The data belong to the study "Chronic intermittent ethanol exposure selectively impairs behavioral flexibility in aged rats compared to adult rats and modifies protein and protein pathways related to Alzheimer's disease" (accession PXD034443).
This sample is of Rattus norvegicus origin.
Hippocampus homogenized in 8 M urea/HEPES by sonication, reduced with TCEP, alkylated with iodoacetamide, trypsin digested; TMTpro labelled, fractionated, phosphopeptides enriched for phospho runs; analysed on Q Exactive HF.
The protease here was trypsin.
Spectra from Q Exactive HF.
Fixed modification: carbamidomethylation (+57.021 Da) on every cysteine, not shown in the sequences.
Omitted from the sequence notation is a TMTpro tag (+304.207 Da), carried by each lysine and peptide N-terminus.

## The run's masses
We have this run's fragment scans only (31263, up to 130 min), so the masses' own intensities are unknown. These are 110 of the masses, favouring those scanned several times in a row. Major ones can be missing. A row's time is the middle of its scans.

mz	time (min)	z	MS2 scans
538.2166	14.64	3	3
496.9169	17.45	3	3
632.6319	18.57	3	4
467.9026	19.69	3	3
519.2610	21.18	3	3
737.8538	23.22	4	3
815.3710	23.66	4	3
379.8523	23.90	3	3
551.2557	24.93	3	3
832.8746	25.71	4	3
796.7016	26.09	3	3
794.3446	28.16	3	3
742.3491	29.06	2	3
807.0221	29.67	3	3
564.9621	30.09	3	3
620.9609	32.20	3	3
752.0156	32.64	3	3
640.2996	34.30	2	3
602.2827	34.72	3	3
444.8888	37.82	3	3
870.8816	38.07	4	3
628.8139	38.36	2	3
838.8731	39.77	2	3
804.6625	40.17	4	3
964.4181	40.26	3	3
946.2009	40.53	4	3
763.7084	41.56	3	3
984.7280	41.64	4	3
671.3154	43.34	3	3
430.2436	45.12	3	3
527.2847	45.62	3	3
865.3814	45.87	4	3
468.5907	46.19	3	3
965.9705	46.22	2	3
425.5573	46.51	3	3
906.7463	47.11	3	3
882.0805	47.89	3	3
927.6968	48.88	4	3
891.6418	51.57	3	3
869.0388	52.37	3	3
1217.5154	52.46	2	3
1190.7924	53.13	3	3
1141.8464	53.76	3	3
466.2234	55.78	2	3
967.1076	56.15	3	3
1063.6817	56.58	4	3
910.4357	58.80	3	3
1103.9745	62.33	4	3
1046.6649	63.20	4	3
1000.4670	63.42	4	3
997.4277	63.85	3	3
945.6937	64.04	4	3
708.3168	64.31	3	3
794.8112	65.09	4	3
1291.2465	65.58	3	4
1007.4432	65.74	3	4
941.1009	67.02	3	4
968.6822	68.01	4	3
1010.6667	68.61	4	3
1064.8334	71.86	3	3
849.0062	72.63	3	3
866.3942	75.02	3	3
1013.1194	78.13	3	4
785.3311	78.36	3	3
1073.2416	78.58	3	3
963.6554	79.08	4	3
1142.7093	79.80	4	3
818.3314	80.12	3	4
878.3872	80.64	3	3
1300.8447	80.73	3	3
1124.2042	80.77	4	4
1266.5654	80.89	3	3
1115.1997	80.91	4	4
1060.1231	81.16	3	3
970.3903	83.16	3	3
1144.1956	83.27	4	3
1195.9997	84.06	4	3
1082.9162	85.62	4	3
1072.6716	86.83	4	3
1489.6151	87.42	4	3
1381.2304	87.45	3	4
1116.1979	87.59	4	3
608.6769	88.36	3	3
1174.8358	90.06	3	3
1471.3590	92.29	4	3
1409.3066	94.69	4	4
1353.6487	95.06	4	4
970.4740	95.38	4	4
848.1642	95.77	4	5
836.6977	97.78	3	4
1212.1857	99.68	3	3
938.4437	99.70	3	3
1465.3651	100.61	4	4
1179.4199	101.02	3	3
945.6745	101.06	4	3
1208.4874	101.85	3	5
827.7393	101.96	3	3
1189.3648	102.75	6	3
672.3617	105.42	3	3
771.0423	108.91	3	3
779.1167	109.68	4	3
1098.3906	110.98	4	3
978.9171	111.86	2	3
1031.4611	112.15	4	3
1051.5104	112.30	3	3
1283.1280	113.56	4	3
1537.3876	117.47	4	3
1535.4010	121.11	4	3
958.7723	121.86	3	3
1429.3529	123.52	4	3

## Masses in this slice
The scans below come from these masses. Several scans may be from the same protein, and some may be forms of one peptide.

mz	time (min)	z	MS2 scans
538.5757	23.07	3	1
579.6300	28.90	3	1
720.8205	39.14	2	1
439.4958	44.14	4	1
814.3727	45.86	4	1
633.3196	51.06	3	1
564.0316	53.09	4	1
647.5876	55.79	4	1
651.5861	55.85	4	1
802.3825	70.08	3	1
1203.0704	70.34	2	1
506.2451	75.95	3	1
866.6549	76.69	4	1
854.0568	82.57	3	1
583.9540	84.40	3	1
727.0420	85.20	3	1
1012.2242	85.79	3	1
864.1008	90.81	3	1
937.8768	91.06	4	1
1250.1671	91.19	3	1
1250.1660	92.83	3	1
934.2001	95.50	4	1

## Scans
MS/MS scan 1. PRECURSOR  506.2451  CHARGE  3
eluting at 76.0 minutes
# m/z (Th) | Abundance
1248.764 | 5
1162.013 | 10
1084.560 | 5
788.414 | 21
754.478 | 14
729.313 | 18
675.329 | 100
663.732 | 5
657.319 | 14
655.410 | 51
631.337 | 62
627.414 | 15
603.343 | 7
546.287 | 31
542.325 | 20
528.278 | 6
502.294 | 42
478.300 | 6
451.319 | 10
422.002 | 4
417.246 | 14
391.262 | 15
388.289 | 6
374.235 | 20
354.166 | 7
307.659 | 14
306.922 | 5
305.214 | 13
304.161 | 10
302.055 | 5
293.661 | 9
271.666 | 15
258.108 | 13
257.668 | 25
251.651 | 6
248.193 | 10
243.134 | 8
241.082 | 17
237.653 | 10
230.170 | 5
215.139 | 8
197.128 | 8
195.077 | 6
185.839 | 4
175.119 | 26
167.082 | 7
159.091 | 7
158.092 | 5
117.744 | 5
Matched peaks:
m/z 175.119: y1 +R
m/z 304.161: y2 +E
m/z 417.246: y3 +L
m/z 546.287: y4 +E
m/z 675.329: y5 +E
m/z 788.414: y6 +I
m/z 729.313: b3 +S[Phospho]QE
m/z 158.092: y1-NH3
m/z 528.278: y4-H2O
m/z 657.319: y5-H2O
m/z 502.294: b2-H3PO4
m/z 631.337: b3-H3PO4
m/z 215.139: internal EI-CO
m/z 243.134: internal EI
m/z 258.108: internal QE
m/z 305.214: tag ion
Candidates: {"S[Phospho]QEIEELER": "99%"}
Source protein: Cap binding complex dependent translation initiation factor (Ctif, D3ZD47)

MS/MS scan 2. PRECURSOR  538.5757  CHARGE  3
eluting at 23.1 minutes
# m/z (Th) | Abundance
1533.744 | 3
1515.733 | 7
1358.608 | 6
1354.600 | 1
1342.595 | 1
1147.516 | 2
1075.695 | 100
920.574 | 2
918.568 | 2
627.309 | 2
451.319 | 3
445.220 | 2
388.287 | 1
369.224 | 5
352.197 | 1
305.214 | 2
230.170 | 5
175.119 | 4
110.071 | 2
Matched peaks:
m/z 175.119: y1 +R
m/z 369.224: y3 +PP
m/z 627.309: y5 +EE
m/z 352.197: y3-NH3
m/z 445.220: b5-H3PO4²⁺
m/z 1147.516: b7-H3PO4
m/z 305.214: tag ion
Candidates: {"RDES[Phospho]DEEPPR": "90%"}
Source protein: KIAA1671 homolog (Kiaa1671, A0A0G2JZ88)

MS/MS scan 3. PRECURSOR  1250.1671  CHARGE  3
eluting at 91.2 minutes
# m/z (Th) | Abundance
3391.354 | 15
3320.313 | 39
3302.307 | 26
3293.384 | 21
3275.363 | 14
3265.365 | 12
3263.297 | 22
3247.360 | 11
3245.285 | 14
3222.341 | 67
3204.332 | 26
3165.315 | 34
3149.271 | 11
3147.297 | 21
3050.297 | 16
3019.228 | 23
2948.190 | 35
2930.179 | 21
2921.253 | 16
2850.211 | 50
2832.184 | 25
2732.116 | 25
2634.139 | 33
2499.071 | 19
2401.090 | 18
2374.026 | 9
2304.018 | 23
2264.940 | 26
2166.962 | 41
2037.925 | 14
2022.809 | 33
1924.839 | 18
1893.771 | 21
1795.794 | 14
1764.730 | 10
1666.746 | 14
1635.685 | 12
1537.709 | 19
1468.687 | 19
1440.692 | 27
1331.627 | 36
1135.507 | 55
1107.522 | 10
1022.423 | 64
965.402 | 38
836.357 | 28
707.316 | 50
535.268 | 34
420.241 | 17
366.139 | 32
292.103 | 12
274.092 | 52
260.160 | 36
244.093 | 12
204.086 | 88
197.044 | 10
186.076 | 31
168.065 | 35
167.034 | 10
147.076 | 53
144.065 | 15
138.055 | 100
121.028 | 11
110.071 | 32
Matched peaks:
m/z 147.076: y1 +Q
m/z 260.160: y2 +L
m/z 420.241: b1 +D
m/z 535.268: b2 +D
m/z 707.316: b4 +GD
m/z 836.357: b5 +E
m/z 965.402: b6 +E
m/z 1022.423: b7 +G
m/z 1135.507: b8 +L
m/z 1331.627: b10-H3PO4
m/z 1468.687: b11-H3PO4
m/z 1635.685: b12-H3PO4
m/z 1764.730: b13-H3PO4
m/z 1893.771: b14-H3PO4
m/z 2022.809: b15-H3PO4
m/z 2264.940: b17-H3PO4
m/z 2732.116: b21-H3PO4
m/z 2948.190: b23-H3PO4
m/z 3019.228: b24-H3PO4
m/z 3263.297: b26-H3PO4
m/z 3320.313: b27-H3PO4
m/z 3391.354: b28-H3PO4
m/z 244.093: internal QD
m/z 110.071: immonium H
Candidates: {"DDGDEEGLLT[Phospho]HS[Phospho]EEELEHSQDTDAEDGALQ": "98%"}
Source protein: RALY heterogeneous nuclear ribonucleoprotein (Raly, A0A8I6A4E6)

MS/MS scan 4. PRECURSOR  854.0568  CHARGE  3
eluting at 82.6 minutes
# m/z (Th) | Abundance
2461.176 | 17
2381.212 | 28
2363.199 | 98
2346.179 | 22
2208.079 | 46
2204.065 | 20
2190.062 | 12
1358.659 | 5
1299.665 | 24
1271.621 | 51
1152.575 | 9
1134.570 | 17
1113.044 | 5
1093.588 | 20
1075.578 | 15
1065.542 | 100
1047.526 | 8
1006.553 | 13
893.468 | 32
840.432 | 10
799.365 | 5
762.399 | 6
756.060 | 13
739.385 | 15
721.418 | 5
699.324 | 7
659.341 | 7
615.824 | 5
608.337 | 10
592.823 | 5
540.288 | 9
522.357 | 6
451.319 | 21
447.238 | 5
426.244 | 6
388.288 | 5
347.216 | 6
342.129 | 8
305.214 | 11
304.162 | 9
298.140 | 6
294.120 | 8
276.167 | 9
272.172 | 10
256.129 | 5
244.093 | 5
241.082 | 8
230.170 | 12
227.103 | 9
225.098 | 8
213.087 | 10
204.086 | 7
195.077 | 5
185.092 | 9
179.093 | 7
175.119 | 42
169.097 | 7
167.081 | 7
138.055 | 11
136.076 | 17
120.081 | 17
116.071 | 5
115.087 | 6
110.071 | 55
Matched peaks:
m/z 175.119: y1 +R
m/z 304.162: y2 +E
m/z 540.288: y4 +HV
m/z 739.385: y6 +AQ
m/z 840.432: y7 +T
m/z 1065.542: y9 +PQ
m/z 1047.526: y9-H2O
m/z 1134.570: y10-H3PO4
m/z 1271.621: y11-H3PO4
m/z 1358.659: y12-H3PO4
m/z 608.337: b3-H3PO4
m/z 721.418: b4-H3PO4
m/z 893.468: b6-H3PO4
m/z 1006.553: b7-H3PO4
m/z 1093.588: b8-H3PO4
m/z 615.824: b9-H3PO4²⁺
m/z 699.324: b10-H3PO4²⁺
m/z 225.098: internal SH
m/z 110.071: immonium H
m/z 120.081: immonium F
m/z 305.214: tag ion
Candidates: {"S[Phospho]FSLGDLSHS[Phospho]PQTAQHVER": "80%", "SFS[Phospho]LGDLSHS[Phospho]PQTAQHVER": "20%"}
Source protein: Coiled-coil domain containing 177 (Ccdc177, D4A8V2)

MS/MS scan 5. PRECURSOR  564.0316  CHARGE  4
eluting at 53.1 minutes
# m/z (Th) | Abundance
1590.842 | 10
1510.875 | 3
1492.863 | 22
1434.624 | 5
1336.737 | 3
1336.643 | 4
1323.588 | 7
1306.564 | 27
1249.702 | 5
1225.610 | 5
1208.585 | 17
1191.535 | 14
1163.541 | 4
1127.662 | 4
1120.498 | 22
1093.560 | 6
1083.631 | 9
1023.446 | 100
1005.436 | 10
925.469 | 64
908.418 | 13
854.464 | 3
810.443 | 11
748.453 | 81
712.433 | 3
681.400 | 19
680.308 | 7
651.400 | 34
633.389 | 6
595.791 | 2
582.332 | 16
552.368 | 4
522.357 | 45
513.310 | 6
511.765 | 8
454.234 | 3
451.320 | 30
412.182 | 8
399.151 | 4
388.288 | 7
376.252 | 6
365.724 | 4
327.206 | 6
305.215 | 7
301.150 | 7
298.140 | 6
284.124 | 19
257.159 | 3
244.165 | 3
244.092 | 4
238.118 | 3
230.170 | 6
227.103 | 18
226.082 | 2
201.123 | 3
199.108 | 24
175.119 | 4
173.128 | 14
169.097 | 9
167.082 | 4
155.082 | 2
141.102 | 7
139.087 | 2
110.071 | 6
Matched peaks:
m/z 451.320: y1 +K
m/z 522.357: y2 +A
m/z 651.400: y3 +E
m/z 748.453: y4 +P
m/z 376.252: b1 +A
m/z 513.310: b2 +H
m/z 257.159: b2²⁺
m/z 680.308: b3 +S[Phospho]
m/z 908.418: b5 +VE
m/z 1023.446: b6 +D
m/z 1120.498: b7 +P
m/z 1191.535: b8 +A
m/z 1306.564: b9 +D
m/z 1434.624: b10 +Q
m/z 633.389: y3-H2O
m/z 365.724: y4-H2O²⁺
m/z 582.332: b3-H3PO4
m/z 681.400: b4-H3PO4
m/z 810.443: b5-H3PO4
m/z 925.469: b6-H3PO4
m/z 1005.436: b6-H2O
m/z 511.765: b7-H3PO4²⁺
m/z 1093.560: b8-H3PO4
m/z 1208.585: b9-H3PO4
m/z 1336.643: b10-H3PO4
m/z 1163.541: a8
m/z 141.102: internal PA-CO
m/z 169.097: internal PA
m/z 199.108: internal PE-CO
m/z 227.103: internal PE
m/z 244.092: internal DQ
m/z 284.124: internal DPA
m/z 298.140: internal APE
m/z 399.151: internal DPAD
m/z 412.182: internal PADQ
m/z 110.071: immonium H
m/z 305.215: tag ion
Candidates: {"AHS[Phospho]VEDPADQAPEAK": "99%"}
Source protein: KIAA1671 homolog (Kiaa1671, A0A0G2JZ88)

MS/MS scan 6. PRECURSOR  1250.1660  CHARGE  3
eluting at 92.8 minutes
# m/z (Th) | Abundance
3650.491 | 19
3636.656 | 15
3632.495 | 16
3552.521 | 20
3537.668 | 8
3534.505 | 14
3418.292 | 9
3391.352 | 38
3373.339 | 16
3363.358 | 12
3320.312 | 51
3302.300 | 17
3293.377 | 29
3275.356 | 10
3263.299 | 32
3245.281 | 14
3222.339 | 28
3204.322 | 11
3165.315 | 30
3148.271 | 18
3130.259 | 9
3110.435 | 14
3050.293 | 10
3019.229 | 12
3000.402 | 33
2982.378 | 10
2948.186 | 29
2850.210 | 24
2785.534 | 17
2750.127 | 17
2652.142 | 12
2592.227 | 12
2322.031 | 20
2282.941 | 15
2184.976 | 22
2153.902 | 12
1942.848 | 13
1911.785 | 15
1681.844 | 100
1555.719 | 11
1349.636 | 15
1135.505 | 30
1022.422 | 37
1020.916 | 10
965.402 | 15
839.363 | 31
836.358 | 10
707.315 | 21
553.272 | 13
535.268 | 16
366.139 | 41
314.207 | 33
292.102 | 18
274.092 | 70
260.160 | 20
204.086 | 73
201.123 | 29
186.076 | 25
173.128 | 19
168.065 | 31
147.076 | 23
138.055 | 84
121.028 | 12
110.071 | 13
Same precursor as scan 3, but 2 min later. A modification may sit on another residue here, which would move the fragments between the two sites. The peaks in common include scan 3's b2, b4, b5, b6, b7, b8, y1 and y2.
Matched peaks:
m/z 147.076: y1 +Q
m/z 260.160: y2 +L
m/z 535.268: b2 +DD
m/z 707.315: b4 +GD
m/z 836.358: b5 +E
m/z 965.402: b6 +E
m/z 1022.422: b7 +G
m/z 1135.505: b8 +L
m/z 1349.636: b10 +LT
m/z 1911.785: b14
m/z 1020.916: b15²⁺ +E
m/z 2153.902: b16 +L
m/z 2282.941: b17 +E
m/z 2750.127: b21
m/z 3418.292: b27
m/z 1555.719: b12-H3PO4
m/z 1942.848: b15-H3PO4
m/z 2184.976: b17-H3PO4
m/z 2322.031: b18-H3PO4
m/z 2652.142: b21-H3PO4
m/z 2948.186: b23-H3PO4
m/z 3019.229: b24-H3PO4
m/z 3148.271: b25-H3PO4
m/z 3263.299: b26-H3PO4
m/z 3320.312: b27-H3PO4
m/z 3391.352: b28-H3PO4
m/z 110.071: immonium H
Candidates: {"DDGDEEGLLTHS[Phospho]EEELEHSQDT[Phospho]DAEDGALQ": "55%", "DDGDEEGLLTHS[Phospho]EEELEHS[Phospho]QDTDAEDGALQ": "40%"}
Source protein: RALY heterogeneous nuclear ribonucleoprotein (Raly, A0A8I6A4E6)

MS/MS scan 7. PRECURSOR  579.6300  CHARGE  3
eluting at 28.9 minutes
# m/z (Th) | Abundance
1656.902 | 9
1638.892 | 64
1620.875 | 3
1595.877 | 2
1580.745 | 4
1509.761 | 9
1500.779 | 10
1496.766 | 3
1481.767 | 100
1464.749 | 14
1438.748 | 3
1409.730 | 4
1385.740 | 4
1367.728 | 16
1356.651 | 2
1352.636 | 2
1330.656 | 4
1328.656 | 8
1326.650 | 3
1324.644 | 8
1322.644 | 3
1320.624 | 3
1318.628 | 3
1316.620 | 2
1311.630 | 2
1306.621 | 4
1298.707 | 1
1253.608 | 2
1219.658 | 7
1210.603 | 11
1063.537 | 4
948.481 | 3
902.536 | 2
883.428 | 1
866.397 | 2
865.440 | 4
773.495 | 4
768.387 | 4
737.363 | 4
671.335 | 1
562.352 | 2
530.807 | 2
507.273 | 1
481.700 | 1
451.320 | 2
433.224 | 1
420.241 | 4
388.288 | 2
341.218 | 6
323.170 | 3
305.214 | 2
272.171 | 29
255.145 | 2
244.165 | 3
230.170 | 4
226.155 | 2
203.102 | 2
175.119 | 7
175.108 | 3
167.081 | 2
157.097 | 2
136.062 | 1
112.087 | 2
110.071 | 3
Matched peaks:
m/z 175.119: y1 +R
m/z 272.171: y2 +P
m/z 420.241: b1 +D
m/z 507.273: b2 +S
m/z 737.363: b4 +TE
m/z 866.397: b5 +E
m/z 1298.707: b6 +K
m/z 255.145: y2-NH3
m/z 773.495: y4-H3PO4
m/z 902.536: y5-H3PO4
m/z 1219.658: y8-H3PO4
m/z 1367.728: b7-H3PO4
m/z 112.087: immonium R-NH3
m/z 305.214: tag ion
Candidates: {"DSTEEKS[Phospho]PR": "99%"}
Source protein: KIAA1671 homolog (Kiaa1671, A0A0G2JZ88)

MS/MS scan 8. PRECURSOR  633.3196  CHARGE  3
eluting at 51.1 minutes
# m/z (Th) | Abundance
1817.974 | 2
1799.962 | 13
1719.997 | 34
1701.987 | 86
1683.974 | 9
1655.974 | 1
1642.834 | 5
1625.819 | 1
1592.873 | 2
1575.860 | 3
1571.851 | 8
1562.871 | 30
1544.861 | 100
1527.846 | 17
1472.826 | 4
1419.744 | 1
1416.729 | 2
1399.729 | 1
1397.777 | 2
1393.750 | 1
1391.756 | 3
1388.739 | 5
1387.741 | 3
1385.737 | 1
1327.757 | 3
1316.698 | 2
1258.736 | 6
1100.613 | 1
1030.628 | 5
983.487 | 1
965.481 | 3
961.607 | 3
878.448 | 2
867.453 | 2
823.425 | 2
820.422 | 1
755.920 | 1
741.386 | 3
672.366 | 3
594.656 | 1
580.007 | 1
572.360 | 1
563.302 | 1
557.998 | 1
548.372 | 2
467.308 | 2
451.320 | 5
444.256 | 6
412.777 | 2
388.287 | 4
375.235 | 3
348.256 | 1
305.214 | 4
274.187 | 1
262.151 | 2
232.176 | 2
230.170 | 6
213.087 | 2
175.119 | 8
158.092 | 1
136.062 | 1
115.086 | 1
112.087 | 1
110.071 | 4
Matched peaks:
m/z 175.119: y1 +R
m/z 262.151: y2 +S
m/z 375.235: y3 +L
m/z 412.777: b2²⁺ +KS
m/z 961.607: b3 +H
m/z 158.092: y1-NH3
m/z 444.256: y4-H3PO4
m/z 672.366: y6-H3PO4
m/z 1030.628: b4-H3PO4
m/z 572.360: b5-H3PO4²⁺
m/z 1258.736: b6-H3PO4
m/z 110.071: immonium H
m/z 112.087: immonium R-NH3
m/z 305.214: tag ion
Candidates: {"KSHS[Phospho]LDS[Phospho]LSR": "90%"}
Source protein: Coiled-coil domain containing 177 (Ccdc177, D4A8V2)

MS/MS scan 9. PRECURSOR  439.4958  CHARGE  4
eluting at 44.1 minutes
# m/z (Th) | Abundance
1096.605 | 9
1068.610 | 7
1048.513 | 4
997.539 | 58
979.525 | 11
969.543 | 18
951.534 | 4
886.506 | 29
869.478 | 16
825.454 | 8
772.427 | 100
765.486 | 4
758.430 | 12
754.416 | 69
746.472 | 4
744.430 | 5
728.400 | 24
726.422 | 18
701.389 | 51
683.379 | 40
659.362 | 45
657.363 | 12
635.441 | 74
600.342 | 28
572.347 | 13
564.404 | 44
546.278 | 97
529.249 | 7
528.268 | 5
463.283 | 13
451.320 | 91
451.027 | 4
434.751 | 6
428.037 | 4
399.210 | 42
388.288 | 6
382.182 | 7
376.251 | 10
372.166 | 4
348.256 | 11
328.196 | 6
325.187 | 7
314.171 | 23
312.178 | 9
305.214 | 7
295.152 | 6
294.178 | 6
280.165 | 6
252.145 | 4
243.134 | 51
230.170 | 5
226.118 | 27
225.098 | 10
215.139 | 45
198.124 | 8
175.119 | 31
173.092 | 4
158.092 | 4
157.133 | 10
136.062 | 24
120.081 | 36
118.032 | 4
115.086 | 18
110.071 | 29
Matched peaks:
m/z 175.119: y1 +R
m/z 312.178: y2 +H
m/z 399.210: y3 +S
m/z 546.278: y4 +F
m/z 659.362: y5 +L
m/z 758.430: y6 +V
m/z 376.251: b1 +A
m/z 463.283: b2 +S
m/z 600.342: b3 +H
m/z 701.389: b4 +T
m/z 772.427: b5 +A
m/z 869.478: b6 +P
m/z 997.539: b7 +Q
m/z 1096.605: b8 +V
m/z 158.092: y1-NH3
m/z 295.152: y2-NH3
m/z 382.182: y3-NH3
m/z 528.268: y4-H2O
m/z 529.249: y4-NH3
m/z 683.379: b4-H2O
m/z 754.416: b5-H2O
m/z 979.525: b7-H2O
m/z 348.256: a1
m/z 572.347: a3
m/z 744.430: a5
m/z 969.543: a7
m/z 1068.610: a8
m/z 173.092: internal TA
m/z 198.124: internal PQ-CO
m/z 225.098: internal SH
m/z 226.118: internal PQ
m/z 325.187: internal PQV
m/z 372.166: internal FSH
m/z 110.071: immonium H
m/z 120.081: immonium F
m/z 305.214: tag ion
Candidates: {"ASHTAPQVLFSHR": "99%"}
Source protein: Actin-related protein 2/3 complex subunit 2 (Arpc2, P85970)

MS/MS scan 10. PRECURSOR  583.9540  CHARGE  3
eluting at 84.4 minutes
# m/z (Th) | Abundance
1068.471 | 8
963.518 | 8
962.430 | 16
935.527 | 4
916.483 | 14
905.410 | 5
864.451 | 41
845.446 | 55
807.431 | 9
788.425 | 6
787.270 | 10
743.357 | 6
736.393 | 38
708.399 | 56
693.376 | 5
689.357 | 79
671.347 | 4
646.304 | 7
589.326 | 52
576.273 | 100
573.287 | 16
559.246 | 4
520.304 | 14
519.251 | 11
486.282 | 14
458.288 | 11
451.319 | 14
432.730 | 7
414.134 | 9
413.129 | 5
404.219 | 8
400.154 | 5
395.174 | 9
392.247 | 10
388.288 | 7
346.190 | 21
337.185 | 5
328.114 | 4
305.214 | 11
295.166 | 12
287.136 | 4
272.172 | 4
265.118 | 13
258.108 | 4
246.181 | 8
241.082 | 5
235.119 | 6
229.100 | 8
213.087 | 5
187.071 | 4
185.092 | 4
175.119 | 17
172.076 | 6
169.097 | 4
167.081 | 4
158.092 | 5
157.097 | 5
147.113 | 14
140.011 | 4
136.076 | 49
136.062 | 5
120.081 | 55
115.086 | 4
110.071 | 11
Matched peaks:
m/z 175.119: y1 +R
m/z 519.251: y4 +SQE
m/z 576.273: y5 +G
m/z 689.357: y6 +L
m/z 788.425: y7 +V
m/z 845.446: y8 +G
m/z 916.483: y9 +A
m/z 392.247: b1 +S
m/z 520.304: b2 +Q
m/z 905.410: b5 +S[Phospho]FA
m/z 962.430: b6 +G
m/z 158.092: y1-NH3
m/z 287.136: y2-NH3
m/z 559.246: y5-NH3
m/z 671.347: y6-H2O
m/z 589.326: b3-H3PO4
m/z 736.393: b4-H3PO4
m/z 807.431: b5-H3PO4
m/z 864.451: b6-H3PO4
m/z 963.518: b7-H3PO4
m/z 157.097: internal GV
m/z 258.108: internal QE
m/z 120.081: immonium F
m/z 305.214: tag ion
Candidates: {"SQS[Phospho]FAGVLGSQER": "99%"}
Source protein: Rho family-interacting cell polarization regulator 1 (Ripor1, Q4FZU8)

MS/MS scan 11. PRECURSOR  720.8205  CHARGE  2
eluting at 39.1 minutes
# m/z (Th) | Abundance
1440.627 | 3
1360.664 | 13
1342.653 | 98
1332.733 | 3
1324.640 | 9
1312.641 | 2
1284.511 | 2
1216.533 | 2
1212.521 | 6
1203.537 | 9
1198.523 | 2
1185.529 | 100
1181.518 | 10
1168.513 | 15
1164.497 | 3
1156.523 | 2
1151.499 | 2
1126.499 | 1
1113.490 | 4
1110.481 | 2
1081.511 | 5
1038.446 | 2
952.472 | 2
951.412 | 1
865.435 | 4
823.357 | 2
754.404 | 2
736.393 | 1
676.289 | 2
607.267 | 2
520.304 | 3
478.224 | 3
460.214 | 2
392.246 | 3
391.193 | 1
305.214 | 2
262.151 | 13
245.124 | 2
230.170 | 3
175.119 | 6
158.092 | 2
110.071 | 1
Matched peaks:
m/z 175.119: y1 +R
m/z 262.151: y2 +S
m/z 391.193: y3 +E
m/z 478.224: y4 +S
m/z 607.267: y5 +E
m/z 392.246: b1 +S
m/z 520.304: b2 +Q
m/z 158.092: y1-NH3
m/z 245.124: y2-NH3
m/z 460.214: y4-H2O
m/z 676.289: y6-H3PO4
m/z 823.357: y7-H3PO4
m/z 951.412: y8-H3PO4
m/z 736.393: b4-H3PO4
m/z 865.435: b5-H3PO4
m/z 952.472: b6-H3PO4
m/z 1081.511: b7-H3PO4
m/z 1440.627: p
m/z 305.214: tag ion
Candidates: {"SQFS[Phospho]ESESR": "95%", "SQFSES[Phospho]ESR": "5%"}
Source protein: KIAA1671 homolog (Kiaa1671, A0A0G2JZ88)

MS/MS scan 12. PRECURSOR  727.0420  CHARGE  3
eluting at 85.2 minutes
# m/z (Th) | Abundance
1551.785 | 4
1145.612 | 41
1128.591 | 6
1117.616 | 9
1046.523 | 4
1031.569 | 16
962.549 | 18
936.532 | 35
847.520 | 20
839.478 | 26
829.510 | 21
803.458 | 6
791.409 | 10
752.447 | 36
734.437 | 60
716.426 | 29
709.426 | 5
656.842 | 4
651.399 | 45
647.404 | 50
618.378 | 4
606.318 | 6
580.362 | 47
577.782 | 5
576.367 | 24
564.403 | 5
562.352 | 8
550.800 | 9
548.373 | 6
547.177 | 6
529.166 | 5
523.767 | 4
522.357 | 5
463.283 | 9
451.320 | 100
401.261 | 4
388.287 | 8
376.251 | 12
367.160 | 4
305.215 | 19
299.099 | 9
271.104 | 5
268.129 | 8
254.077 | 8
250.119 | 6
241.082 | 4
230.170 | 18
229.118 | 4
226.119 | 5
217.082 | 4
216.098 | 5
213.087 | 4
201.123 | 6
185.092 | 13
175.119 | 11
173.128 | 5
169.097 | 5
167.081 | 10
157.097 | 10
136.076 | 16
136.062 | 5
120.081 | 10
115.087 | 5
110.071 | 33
Matched peaks:
m/z 451.320: y1 +K
m/z 580.362: y2 +E
m/z 651.399: y3 +A
m/z 752.447: y4 +T
m/z 839.478: y5 +S
m/z 936.532: y6 +P
m/z 376.251: b1 +A
m/z 463.283: b2 +S
m/z 576.367: b3 +L
m/z 647.404: b4 +A
m/z 734.437: b5 +S
m/z 847.520: b6 +L
m/z 962.549: b7 +D
m/z 562.352: y2-H2O
m/z 716.426: b5-H2O
m/z 829.510: b6-H2O
m/z 1031.569: b8-H3PO4
m/z 1145.612: b9-H3PO4
m/z 548.373: a3
m/z 157.097: internal PS-CO
m/z 167.081: internal PS-H2O
m/z 173.128: internal SL-CO
m/z 185.092: internal PS
m/z 201.123: internal SL
m/z 229.118: internal LD
m/z 305.215: tag ion
Candidates: {"ASLASLDS[Phospho]NPSTAEK": "99%"}
Source protein: Dedicator of cytokinesis 10 (Dock10, A0ABK0KZN9)

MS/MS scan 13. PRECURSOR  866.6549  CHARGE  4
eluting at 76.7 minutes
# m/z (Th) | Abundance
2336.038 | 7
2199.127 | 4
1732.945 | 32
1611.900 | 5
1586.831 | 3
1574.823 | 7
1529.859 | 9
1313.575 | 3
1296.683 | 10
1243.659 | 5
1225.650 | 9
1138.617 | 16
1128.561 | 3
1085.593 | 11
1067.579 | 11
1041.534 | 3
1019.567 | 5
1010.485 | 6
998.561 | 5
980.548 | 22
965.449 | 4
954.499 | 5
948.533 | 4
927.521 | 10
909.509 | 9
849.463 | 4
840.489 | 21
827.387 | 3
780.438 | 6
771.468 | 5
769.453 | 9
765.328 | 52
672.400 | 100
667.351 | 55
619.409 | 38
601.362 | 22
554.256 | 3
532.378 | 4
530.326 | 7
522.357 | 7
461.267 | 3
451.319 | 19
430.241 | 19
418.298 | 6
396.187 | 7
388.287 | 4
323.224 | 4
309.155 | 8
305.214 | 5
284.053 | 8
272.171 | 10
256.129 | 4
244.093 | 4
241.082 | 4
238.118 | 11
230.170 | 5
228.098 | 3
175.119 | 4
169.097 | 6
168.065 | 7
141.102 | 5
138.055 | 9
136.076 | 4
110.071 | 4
Matched peaks:
m/z 175.119: y1 +R
m/z 430.241: y4 +PAS
m/z 765.328: y7 +PAS[Phospho]
m/z 965.449: y9 +SL
m/z 1313.575: y13
m/z 530.326: b3 +GPA
m/z 601.362: b4 +A
m/z 672.400: b5 +A
m/z 769.453: b6 +P
m/z 840.489: b7 +A
m/z 927.521: b8 +S
m/z 998.561: b9 +A
m/z 1085.593: b10 +S
m/z 1243.659: b12 +AS
m/z 667.351: y7-H3PO4
m/z 780.438: y8-H3PO4
m/z 954.499: y10-H3PO4
m/z 1041.534: y11-H3PO4
m/z 1128.561: y12-H3PO4
m/z 909.509: b8-H2O
m/z 980.548: b9-H2O
m/z 1067.579: b10-H2O
m/z 1138.617: b11-H2O
m/z 1225.650: b12-H2O
m/z 1296.683: b13-H2O
m/z 141.102: internal PA-CO
m/z 169.097: internal PA
m/z 238.118: internal PAS-H2O
m/z 256.129: internal PAS
m/z 305.214: tag ion
Candidates: {"GPAAAPASASASALSAGSSSSCSSSSSLPAS[Phospho]PASR": "99%"}
Source protein: Coiled-coil domain containing 177 (Ccdc177, D4A8V2)

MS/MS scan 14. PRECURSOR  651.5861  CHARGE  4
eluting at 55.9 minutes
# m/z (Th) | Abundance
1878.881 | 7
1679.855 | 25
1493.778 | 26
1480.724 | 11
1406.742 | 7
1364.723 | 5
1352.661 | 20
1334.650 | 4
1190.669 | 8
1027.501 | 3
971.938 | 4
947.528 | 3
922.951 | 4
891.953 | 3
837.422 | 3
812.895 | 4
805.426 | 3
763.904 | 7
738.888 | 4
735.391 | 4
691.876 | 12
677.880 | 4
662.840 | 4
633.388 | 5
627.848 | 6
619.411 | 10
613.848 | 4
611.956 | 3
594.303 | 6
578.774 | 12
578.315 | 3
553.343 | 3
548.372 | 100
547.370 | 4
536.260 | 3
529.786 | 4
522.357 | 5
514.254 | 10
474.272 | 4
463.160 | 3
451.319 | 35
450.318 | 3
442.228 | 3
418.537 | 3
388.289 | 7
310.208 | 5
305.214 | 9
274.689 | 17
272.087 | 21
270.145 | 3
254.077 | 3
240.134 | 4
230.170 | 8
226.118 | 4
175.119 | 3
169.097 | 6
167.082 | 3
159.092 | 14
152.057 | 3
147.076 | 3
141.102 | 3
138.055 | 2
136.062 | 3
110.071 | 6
Matched peaks:
m/z 451.319: y1 +K
m/z 548.372: y2 +P
m/z 274.689: y2²⁺
m/z 1027.501: b5
m/z 514.254: b5²⁺
m/z 578.774: b6²⁺ +E
m/z 418.537: b7³⁺ +P
m/z 1352.661: b8 +V
m/z 1480.724: b9 +Q
m/z 812.895: b11²⁺ +SG
m/z 971.938: b14²⁺ +M[Oxidation]NG
m/z 529.786: b6-H3PO4²⁺
m/z 578.315: b7-H3PO4²⁺
m/z 1334.650: b8-H2O
m/z 627.848: b8-H3PO4²⁺
m/z 691.876: b9-H3PO4²⁺
m/z 735.391: b10-H3PO4²⁺
m/z 763.904: b11-H3PO4²⁺
m/z 837.422: b12-H3PO4²⁺
m/z 1878.881: b14-CH4SO
m/z 922.951: b14-H3PO4²⁺
m/z 305.214: tag ion
Candidates: {"RRS[Phospho]QDEPVQSGM[Oxidation]NGIPK": "99%"}
Source protein: Sarcoplasmic/endoplasmic reticulum calcium ATPase regulator ARLN (Arln, Q498U0)

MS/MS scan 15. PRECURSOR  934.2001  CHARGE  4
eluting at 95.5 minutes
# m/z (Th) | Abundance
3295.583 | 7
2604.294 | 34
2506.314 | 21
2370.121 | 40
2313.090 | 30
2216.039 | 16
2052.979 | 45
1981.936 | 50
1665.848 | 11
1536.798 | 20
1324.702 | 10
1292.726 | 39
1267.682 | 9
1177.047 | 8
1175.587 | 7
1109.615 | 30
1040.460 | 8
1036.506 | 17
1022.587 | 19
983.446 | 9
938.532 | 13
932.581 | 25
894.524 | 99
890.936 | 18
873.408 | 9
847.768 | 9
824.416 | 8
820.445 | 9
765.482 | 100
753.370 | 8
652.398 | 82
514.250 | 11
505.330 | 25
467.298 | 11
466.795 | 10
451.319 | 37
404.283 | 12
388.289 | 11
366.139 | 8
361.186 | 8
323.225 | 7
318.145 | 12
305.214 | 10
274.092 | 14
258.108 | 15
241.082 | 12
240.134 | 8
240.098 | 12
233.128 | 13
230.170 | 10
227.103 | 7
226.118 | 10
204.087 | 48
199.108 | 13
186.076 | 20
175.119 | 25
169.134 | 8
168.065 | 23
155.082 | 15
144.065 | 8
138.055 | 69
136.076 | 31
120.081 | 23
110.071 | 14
Matched peaks: no ion series assigned
Candidates: unassigned

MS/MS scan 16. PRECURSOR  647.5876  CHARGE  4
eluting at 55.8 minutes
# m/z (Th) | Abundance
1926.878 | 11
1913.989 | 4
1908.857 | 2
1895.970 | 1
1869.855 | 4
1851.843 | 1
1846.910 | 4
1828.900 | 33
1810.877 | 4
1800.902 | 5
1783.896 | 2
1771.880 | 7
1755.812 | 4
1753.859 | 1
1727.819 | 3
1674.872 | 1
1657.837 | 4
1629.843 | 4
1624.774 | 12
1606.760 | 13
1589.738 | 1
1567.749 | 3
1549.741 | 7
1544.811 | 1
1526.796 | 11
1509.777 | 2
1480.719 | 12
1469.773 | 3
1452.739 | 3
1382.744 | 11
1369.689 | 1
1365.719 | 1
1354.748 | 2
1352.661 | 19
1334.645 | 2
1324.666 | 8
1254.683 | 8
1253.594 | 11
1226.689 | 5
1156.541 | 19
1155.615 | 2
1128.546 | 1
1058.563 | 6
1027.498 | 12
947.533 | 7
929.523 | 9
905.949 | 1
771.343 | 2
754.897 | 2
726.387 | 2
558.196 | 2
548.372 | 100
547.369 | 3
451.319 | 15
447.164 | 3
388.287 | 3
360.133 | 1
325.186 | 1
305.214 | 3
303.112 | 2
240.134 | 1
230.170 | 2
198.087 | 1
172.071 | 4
Against scan 14, this peptide measures about 15.99 Da lighter. Recurring here: that scan's b5, b8, b9, y1 and y2.
Matched peaks:
m/z 451.319: y1 +K
m/z 548.372: y2 +P
m/z 1027.498: b5
m/z 1156.541: b6 +E
m/z 1253.594: b7 +P
m/z 1352.661: b8 +V
m/z 1480.719: b9 +Q
m/z 1567.749: b10 +S
m/z 1624.774: b11 +G
m/z 1755.812: b12 +M
m/z 1869.855: b13 +N
m/z 1926.878: b14 +G
m/z 929.523: b5-H3PO4
m/z 1058.563: b6-H3PO4
m/z 1155.615: b7-H3PO4
m/z 1254.683: b8-H3PO4
m/z 1334.645: b8-H2O
m/z 1382.744: b9-H3PO4
m/z 1469.773: b10-H3PO4
m/z 1549.741: b10-H2O
m/z 1526.796: b11-H3PO4
m/z 1606.760: b11-H2O
m/z 1657.837: b12-H3PO4
m/z 1771.880: b13-H3PO4
m/z 1851.843: b13-H2O
m/z 1828.900: b14-H3PO4
m/z 1908.857: b14-H2O
m/z 1128.546: a6
m/z 1324.666: a8
m/z 1727.819: a12
m/z 172.071: internal NG
m/z 303.112: internal GMN
m/z 325.186: internal PVQ
m/z 360.133: internal GMNG
m/z 305.214: tag ion
Candidates: {"RRS[Phospho]QDEPVQSGMNGIPK": "99%"}
Source protein: Sarcoplasmic/endoplasmic reticulum calcium ATPase regulator ARLN (Arln, Q498U0)

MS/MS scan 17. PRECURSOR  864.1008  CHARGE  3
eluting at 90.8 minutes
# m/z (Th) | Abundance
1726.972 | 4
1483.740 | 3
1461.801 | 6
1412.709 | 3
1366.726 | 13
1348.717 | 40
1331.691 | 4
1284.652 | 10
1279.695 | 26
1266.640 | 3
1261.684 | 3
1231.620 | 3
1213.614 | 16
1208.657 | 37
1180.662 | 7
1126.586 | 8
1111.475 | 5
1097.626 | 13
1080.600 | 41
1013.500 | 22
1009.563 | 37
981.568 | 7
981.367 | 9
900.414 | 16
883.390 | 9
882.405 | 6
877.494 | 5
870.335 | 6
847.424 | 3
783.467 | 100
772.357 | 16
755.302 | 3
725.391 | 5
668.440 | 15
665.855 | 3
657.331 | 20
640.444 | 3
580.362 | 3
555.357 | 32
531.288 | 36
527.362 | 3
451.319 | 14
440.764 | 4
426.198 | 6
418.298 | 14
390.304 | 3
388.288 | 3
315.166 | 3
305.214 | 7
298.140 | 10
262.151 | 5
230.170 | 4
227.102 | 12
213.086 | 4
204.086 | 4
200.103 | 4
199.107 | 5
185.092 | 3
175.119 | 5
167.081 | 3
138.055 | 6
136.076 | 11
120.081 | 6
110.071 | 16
Matched peaks:
m/z 175.119: y1 +R
m/z 262.151: y2 +S
m/z 531.288: y5 +PAT
m/z 755.302: y7 +GS[Phospho]
m/z 870.335: y8 +D
m/z 1111.475: y10 +LQ
m/z 418.298: b1 +I
m/z 555.357: b2 +H
m/z 668.440: b3 +I
m/z 783.467: b4 +D
m/z 440.764: b5²⁺ +P
m/z 1009.563: b6 +E
m/z 1080.600: b7 +A
m/z 1208.657: b8 +Q
m/z 1279.695: b9 +A
m/z 1366.726: b10 +S
m/z 657.331: y7-H3PO4
m/z 772.357: y8-H3PO4
m/z 900.414: y9-H3PO4
m/z 981.367: y9-NH3
m/z 1013.500: y10-H3PO4
m/z 1126.586: y11-H3PO4
m/z 1213.614: y12-H3PO4
m/z 1284.652: y13-H3PO4
m/z 1412.709: y14-H3PO4
m/z 1483.740: y15-H3PO4
m/z 1261.684: b9-H2O
m/z 1348.717: b10-H2O
m/z 1461.801: b11-H2O
m/z 390.304: a1
m/z 527.362: a2
m/z 640.444: a3
m/z 981.568: a6
m/z 1180.662: a8
m/z 185.092: internal DP-CO
m/z 199.107: internal PE-CO
m/z 200.103: internal AQ
m/z 213.086: internal DP
m/z 227.102: internal PE
m/z 298.140: internal PEA
m/z 426.198: internal PEAQ
m/z 110.071: immonium H
m/z 305.214: tag ion
Candidates: {"IHIDPEAQASLLQDGS[Phospho]PATSR": "99%"}
Source protein: PDZ and LIM domain protein 4 (Pdlim4, M0R4H5)

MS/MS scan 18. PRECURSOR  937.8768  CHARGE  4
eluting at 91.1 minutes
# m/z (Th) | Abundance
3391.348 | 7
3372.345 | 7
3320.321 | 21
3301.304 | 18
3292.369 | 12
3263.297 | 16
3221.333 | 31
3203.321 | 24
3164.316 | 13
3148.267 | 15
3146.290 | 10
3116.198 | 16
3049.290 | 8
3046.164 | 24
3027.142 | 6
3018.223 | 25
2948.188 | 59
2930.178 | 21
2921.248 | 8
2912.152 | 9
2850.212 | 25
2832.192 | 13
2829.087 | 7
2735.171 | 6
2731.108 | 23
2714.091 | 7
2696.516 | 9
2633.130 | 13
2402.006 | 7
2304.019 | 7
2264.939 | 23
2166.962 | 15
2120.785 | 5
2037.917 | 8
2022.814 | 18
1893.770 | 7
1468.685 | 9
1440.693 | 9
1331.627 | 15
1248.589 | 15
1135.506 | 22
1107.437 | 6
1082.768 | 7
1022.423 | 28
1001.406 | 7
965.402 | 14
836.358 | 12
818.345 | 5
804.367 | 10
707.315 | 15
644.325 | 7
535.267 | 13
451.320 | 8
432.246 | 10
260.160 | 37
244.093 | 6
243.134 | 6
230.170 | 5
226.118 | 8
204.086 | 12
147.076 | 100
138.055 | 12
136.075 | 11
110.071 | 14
Same neutral mass as scan 3, at another charge and at about the same time. Recurring here: scan 3's b2, b4, b5, b6, b7, b8, y1 and y2.
Matched peaks:
m/z 147.076: y1 +Q
m/z 260.160: y2 +L
m/z 818.345: y8
m/z 535.267: b2 +DD
m/z 707.315: b4 +GD
m/z 836.358: b5 +E
m/z 965.402: b6 +E
m/z 1022.423: b7 +G
m/z 1135.506: b8 +L
m/z 1248.589: b9 +L
m/z 2120.785: b15
m/z 3046.164: b23
m/z 243.134: y2-NH3
m/z 1331.627: b10-H3PO4
m/z 1468.685: b11-H3PO4
m/z 1893.770: b14-H3PO4
m/z 2022.814: b15-H3PO4
m/z 2264.939: b17-H3PO4
m/z 2402.006: b18-H3PO4
m/z 2948.188: b23-H3PO4
m/z 3148.267: b25-H3PO4
m/z 3263.297: b26-H3PO4
m/z 3320.321: b27-H3PO4
m/z 3391.348: b28-H3PO4
m/z 244.093: internal QD
m/z 110.071: immonium H
Candidates: {"DDGDEEGLLT[Phospho]HS[Phospho]EEELEHSQDTDAEDGALQ": "98%"}
Source protein: RALY heterogeneous nuclear ribonucleoprotein (Raly, A0A8I6A4E6)

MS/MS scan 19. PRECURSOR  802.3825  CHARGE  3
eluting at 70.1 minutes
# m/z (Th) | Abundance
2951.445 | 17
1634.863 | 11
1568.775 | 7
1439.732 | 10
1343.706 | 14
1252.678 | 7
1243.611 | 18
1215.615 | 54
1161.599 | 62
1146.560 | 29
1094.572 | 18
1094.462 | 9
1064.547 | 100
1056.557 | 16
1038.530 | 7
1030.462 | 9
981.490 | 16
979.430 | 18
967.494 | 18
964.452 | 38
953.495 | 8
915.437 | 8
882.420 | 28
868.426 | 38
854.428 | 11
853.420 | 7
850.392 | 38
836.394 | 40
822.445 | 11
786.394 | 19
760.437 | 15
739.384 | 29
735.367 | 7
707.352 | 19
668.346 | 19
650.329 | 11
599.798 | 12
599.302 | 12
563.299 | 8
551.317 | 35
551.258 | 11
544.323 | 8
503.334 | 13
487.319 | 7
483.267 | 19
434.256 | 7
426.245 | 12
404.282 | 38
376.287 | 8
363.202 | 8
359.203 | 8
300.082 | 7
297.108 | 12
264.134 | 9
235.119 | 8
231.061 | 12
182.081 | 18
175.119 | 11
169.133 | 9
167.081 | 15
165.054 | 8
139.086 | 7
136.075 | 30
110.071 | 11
Matched peaks:
m/z 175.119: y1 +R
m/z 426.245: y4 +PPG
m/z 483.267: y5 +G
m/z 668.346: y7 +GQ
m/z 739.384: y8 +A
m/z 868.426: y9 +E
m/z 967.494: y10 +V
m/z 1064.547: y11 +P
m/z 1161.599: y12 +P
m/z 434.256: b1 +E
m/z 563.299: b2 +E
m/z 650.329: b3 +S
m/z 707.352: b4 +G
m/z 836.394: b5 +E
m/z 964.452: b6 +Q
m/z 1343.706: y14-H3PO4
m/z 1146.560: b8-H3PO4
m/z 1243.611: b9-H3PO4
m/z 1439.732: b11-H3PO4
m/z 1568.775: b12-H3PO4
Candidates: {"EESGEQLS[Phospho]PPVEAGQGPPGR": "99%"}
Source protein: Promyelocytic leukemia zinc finger protein (Zbtb16, F7EQW2)

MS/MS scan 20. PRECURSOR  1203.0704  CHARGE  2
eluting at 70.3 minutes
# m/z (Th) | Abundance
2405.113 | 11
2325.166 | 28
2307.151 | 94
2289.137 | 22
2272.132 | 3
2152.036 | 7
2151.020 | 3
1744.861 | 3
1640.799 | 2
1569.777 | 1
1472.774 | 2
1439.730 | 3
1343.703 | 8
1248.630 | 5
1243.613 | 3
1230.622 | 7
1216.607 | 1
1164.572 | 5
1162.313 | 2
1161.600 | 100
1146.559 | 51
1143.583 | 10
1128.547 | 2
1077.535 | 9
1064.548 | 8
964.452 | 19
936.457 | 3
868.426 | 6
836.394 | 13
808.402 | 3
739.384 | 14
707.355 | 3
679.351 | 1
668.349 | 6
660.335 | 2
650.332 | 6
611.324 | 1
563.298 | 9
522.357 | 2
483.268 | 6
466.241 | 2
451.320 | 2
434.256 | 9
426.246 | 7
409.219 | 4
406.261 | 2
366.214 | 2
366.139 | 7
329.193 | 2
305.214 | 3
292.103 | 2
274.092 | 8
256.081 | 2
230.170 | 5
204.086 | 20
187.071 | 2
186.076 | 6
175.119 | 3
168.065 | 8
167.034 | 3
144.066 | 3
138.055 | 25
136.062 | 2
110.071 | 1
Same neutral mass as scan 19, in a different charge state and at about the same time. Recurring here: scan 19's y1, y4, y5, y7, y8, y9, y11 and y12.
Matched peaks:
m/z 175.119: y1 +R
m/z 329.193: y3 +PG
m/z 426.246: y4 +P
m/z 483.268: y5 +G
m/z 611.324: y6 +Q
m/z 668.349: y7 +G
m/z 739.384: y8 +A
m/z 868.426: y9 +E
m/z 1064.548: y11 +PV
m/z 1161.600: y12 +P
m/z 434.256: b1 +E
m/z 563.298: b2 +E
m/z 650.332: b3 +S
m/z 707.355: b4 +G
m/z 836.394: b5 +E
m/z 964.452: b6 +Q
m/z 1077.535: b7 +L
m/z 409.219: y4-NH3
m/z 466.241: y5-NH3
m/z 1143.583: y12-H2O
m/z 1230.622: y13-H3PO4
m/z 1343.703: y14-H3PO4
m/z 1744.861: y18-H3PO4
m/z 1146.559: b8-H3PO4
m/z 1243.613: b9-H3PO4
m/z 1439.730: b11-H3PO4
m/z 406.261: a1
m/z 808.402: a5
m/z 936.457: a6
m/z 2405.113: p
m/z 187.071: internal GE
m/z 305.214: tag ion
Candidates: {"EESGEQLS[Phospho]PPVEAGQGPPGR": "99%"}
Source protein: Promyelocytic leukemia zinc finger protein (Zbtb16, F7EQW2)

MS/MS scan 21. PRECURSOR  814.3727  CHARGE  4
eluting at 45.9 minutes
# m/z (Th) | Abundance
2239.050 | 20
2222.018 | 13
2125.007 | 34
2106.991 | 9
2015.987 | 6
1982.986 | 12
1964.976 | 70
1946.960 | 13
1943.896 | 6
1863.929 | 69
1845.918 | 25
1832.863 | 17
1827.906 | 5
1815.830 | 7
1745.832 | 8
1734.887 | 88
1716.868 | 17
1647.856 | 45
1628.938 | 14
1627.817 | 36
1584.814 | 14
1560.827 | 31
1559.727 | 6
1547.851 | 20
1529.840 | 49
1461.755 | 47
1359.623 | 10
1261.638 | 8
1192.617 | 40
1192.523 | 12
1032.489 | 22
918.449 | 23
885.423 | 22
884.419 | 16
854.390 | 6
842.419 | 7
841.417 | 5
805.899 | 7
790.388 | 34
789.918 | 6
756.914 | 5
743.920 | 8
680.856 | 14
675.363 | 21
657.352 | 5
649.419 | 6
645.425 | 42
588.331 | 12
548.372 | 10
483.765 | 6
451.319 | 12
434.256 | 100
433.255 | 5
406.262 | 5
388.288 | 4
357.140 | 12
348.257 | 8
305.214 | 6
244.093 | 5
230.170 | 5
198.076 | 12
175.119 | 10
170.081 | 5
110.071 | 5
Matched peaks:
m/z 175.119: y1 +R
m/z 483.765: y8²⁺
m/z 1192.617: y10 +PE
m/z 1359.623: y11 +S[Phospho]
m/z 1559.727: y13 +TV
m/z 1745.832: y15 +SV
m/z 1832.863: y16 +S
m/z 434.256: b1 +E
m/z 588.331: b3 +PG
m/z 675.363: b4 +S
m/z 790.388: b5 +D
m/z 918.449: b6 +Q
m/z 1032.489: b7 +N
m/z 1192.523: b8 +C
m/z 1261.638: y11-H3PO4
m/z 680.856: y12-H3PO4²⁺
m/z 1461.755: y13-H3PO4
m/z 1560.827: y14-H3PO4
m/z 1647.856: y15-H3PO4
m/z 1734.887: y16-H3PO4
m/z 1815.830: y16-NH3
m/z 1863.929: y17-H3PO4
m/z 1943.896: y17-H2O
m/z 1964.976: y18-H3PO4
m/z 2125.007: y19-H3PO4
m/z 2239.050: y20-H3PO4
m/z 657.352: b4-H2O
m/z 406.262: a1
m/z 244.093: internal DQ
m/z 357.140: internal PGSD
m/z 110.071: immonium H
m/z 305.214: tag ion
Candidates: {"EPGSDQNCTESSVTVS[Phospho]PEREHVAQAR": "99%"}
Source protein: Chromodomain-helicase-DNA-binding protein 6 (Chd6, D3ZA12)

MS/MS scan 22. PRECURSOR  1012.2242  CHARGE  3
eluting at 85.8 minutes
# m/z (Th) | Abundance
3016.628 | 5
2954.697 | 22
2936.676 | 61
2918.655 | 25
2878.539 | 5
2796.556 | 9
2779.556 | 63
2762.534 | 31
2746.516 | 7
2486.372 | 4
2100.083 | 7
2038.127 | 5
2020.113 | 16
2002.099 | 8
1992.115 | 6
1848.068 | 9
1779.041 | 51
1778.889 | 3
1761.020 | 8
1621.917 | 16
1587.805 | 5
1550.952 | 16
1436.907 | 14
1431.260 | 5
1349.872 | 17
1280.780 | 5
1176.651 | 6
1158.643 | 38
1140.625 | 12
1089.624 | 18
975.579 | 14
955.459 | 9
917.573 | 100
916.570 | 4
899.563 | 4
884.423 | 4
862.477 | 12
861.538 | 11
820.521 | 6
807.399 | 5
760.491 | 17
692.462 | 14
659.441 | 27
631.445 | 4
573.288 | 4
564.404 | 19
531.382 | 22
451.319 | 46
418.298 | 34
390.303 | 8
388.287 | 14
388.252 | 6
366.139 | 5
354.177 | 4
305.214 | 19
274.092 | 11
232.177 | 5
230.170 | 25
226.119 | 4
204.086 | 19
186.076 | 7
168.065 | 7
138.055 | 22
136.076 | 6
Matched peaks:
m/z 451.319: y1 +K
m/z 564.404: y2 +I
m/z 692.462: y3 +Q
m/z 820.521: y4 +Q
m/z 917.573: y5 +P
m/z 1349.872: y6 +K
m/z 1436.907: y7 +S
m/z 1550.952: y8 +N
m/z 1779.041: y10 +PM
m/z 418.298: b1 +L
m/z 531.382: b2 +L
m/z 659.441: b3 +Q
m/z 760.491: b4 +T
m/z 861.538: b5 +T
m/z 975.579: b6 +N
m/z 1089.624: b7 +N
m/z 1761.020: y10-H2O
m/z 1848.068: y11-H3PO4
m/z 1158.643: b8-H3PO4
m/z 1587.805: b12-H3PO4
m/z 2020.113: b13-H3PO4
m/z 2100.083: b13-H2O
m/z 2486.372: b17-H3PO4
m/z 390.303: a1
m/z 631.445: a3
m/z 226.119: internal PQ
m/z 354.177: internal PQQ
m/z 862.477: internal PMNSK
m/z 305.214: tag ion
Candidates: {"LLQTTNNS[Phospho]PMNSKPQQIK": "99%"}
Source protein: GTP-binding protein 1 (Gtpbp1, D2XV59)

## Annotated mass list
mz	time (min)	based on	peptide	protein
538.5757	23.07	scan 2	RDES[Phospho]DEEPPR	KIAA1671 homolog (A0A0G2JZ88)
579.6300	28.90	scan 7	DSTEEKS[Phospho]PR	KIAA1671 homolog (A0A0G2JZ88)
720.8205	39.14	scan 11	SQFS[Phospho]ESESR (site uncertain)	KIAA1671 homolog (A0A0G2JZ88)
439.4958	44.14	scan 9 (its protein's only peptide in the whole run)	ASHTAPQVLFSHR	Arpc2 (rests on one peptide)
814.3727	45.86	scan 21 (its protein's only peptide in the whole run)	EPGSDQNCTESSVTVS[Phospho]PEREHVAQAR	Chd6 (rests on one peptide)
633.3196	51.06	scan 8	KSHS[Phospho]LDS[Phospho]LSR	Ccdc177
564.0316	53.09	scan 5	AHS[Phospho]VEDPADQAPEAK	KIAA1671 homolog (A0A0G2JZ88)
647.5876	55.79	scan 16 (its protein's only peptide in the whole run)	RRS[Phospho]QDEPVQSGMNGIPK	Arln (rests on one peptide)
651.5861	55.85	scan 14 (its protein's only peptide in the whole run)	RRS[Phospho]QDEPVQSGM[Oxidation]NGIPK	Arln (rests on one peptide)
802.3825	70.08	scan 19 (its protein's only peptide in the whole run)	EESGEQLS[Phospho]PPVEAGQGPPGR	Zbtb16 (rests on one peptide)
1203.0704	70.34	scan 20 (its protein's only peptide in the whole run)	EESGEQLS[Phospho]PPVEAGQGPPGR	Zbtb16 (rests on one peptide)
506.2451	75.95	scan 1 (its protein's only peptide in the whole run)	S[Phospho]QEIEELER	Ctif (rests on one peptide)
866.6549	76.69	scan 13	GPAAAPASASASALSAGSSSSCSSSSSLPAS[Phospho]PASR	Ccdc177
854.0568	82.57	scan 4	S[Phospho]FSLGDLSHS[Phospho]PQTAQHVER (site uncertain)	Ccdc177
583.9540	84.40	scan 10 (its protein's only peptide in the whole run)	SQS[Phospho]FAGVLGSQER	Ripor1 (rests on one peptide)
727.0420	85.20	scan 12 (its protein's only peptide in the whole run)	ASLASLDS[Phospho]NPSTAEK	Dock10 (rests on one peptide)
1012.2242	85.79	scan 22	LLQTTNNS[Phospho]PMNSKPQQIK	Gtpbp1
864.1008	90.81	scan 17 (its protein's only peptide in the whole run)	IHIDPEAQASLLQDGS[Phospho]PATSR	Pdlim4 (rests on one peptide)
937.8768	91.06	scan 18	DDGDEEGLLT[Phospho]HS[Phospho]EEELEHSQDTDAEDGALQ	Raly
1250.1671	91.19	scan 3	DDGDEEGLLT[Phospho]HS[Phospho]EEELEHSQDTDAEDGALQ	Raly
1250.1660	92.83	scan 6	DDGDEEGLLTHS[Phospho]EEELEHSQDT[Phospho]DAEDGALQ (site uncertain)	Raly
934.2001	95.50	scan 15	no label	-

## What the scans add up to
- Scans 2, 5, 7 and 11: 4 peptides of KIAA1671 homolog (Kiaa1671, A0A0G2JZ88). These scans cover residues 227-241, 1632-1640 and 1655-1673 of its 1770 residues.
- Scans 4, 8 and 13: 3 peptides of Coiled-coil domain containing 177 (Ccdc177, D4A8V2). These scans cover residues 165-199, 224-233 and 297-315 of its 702 residues.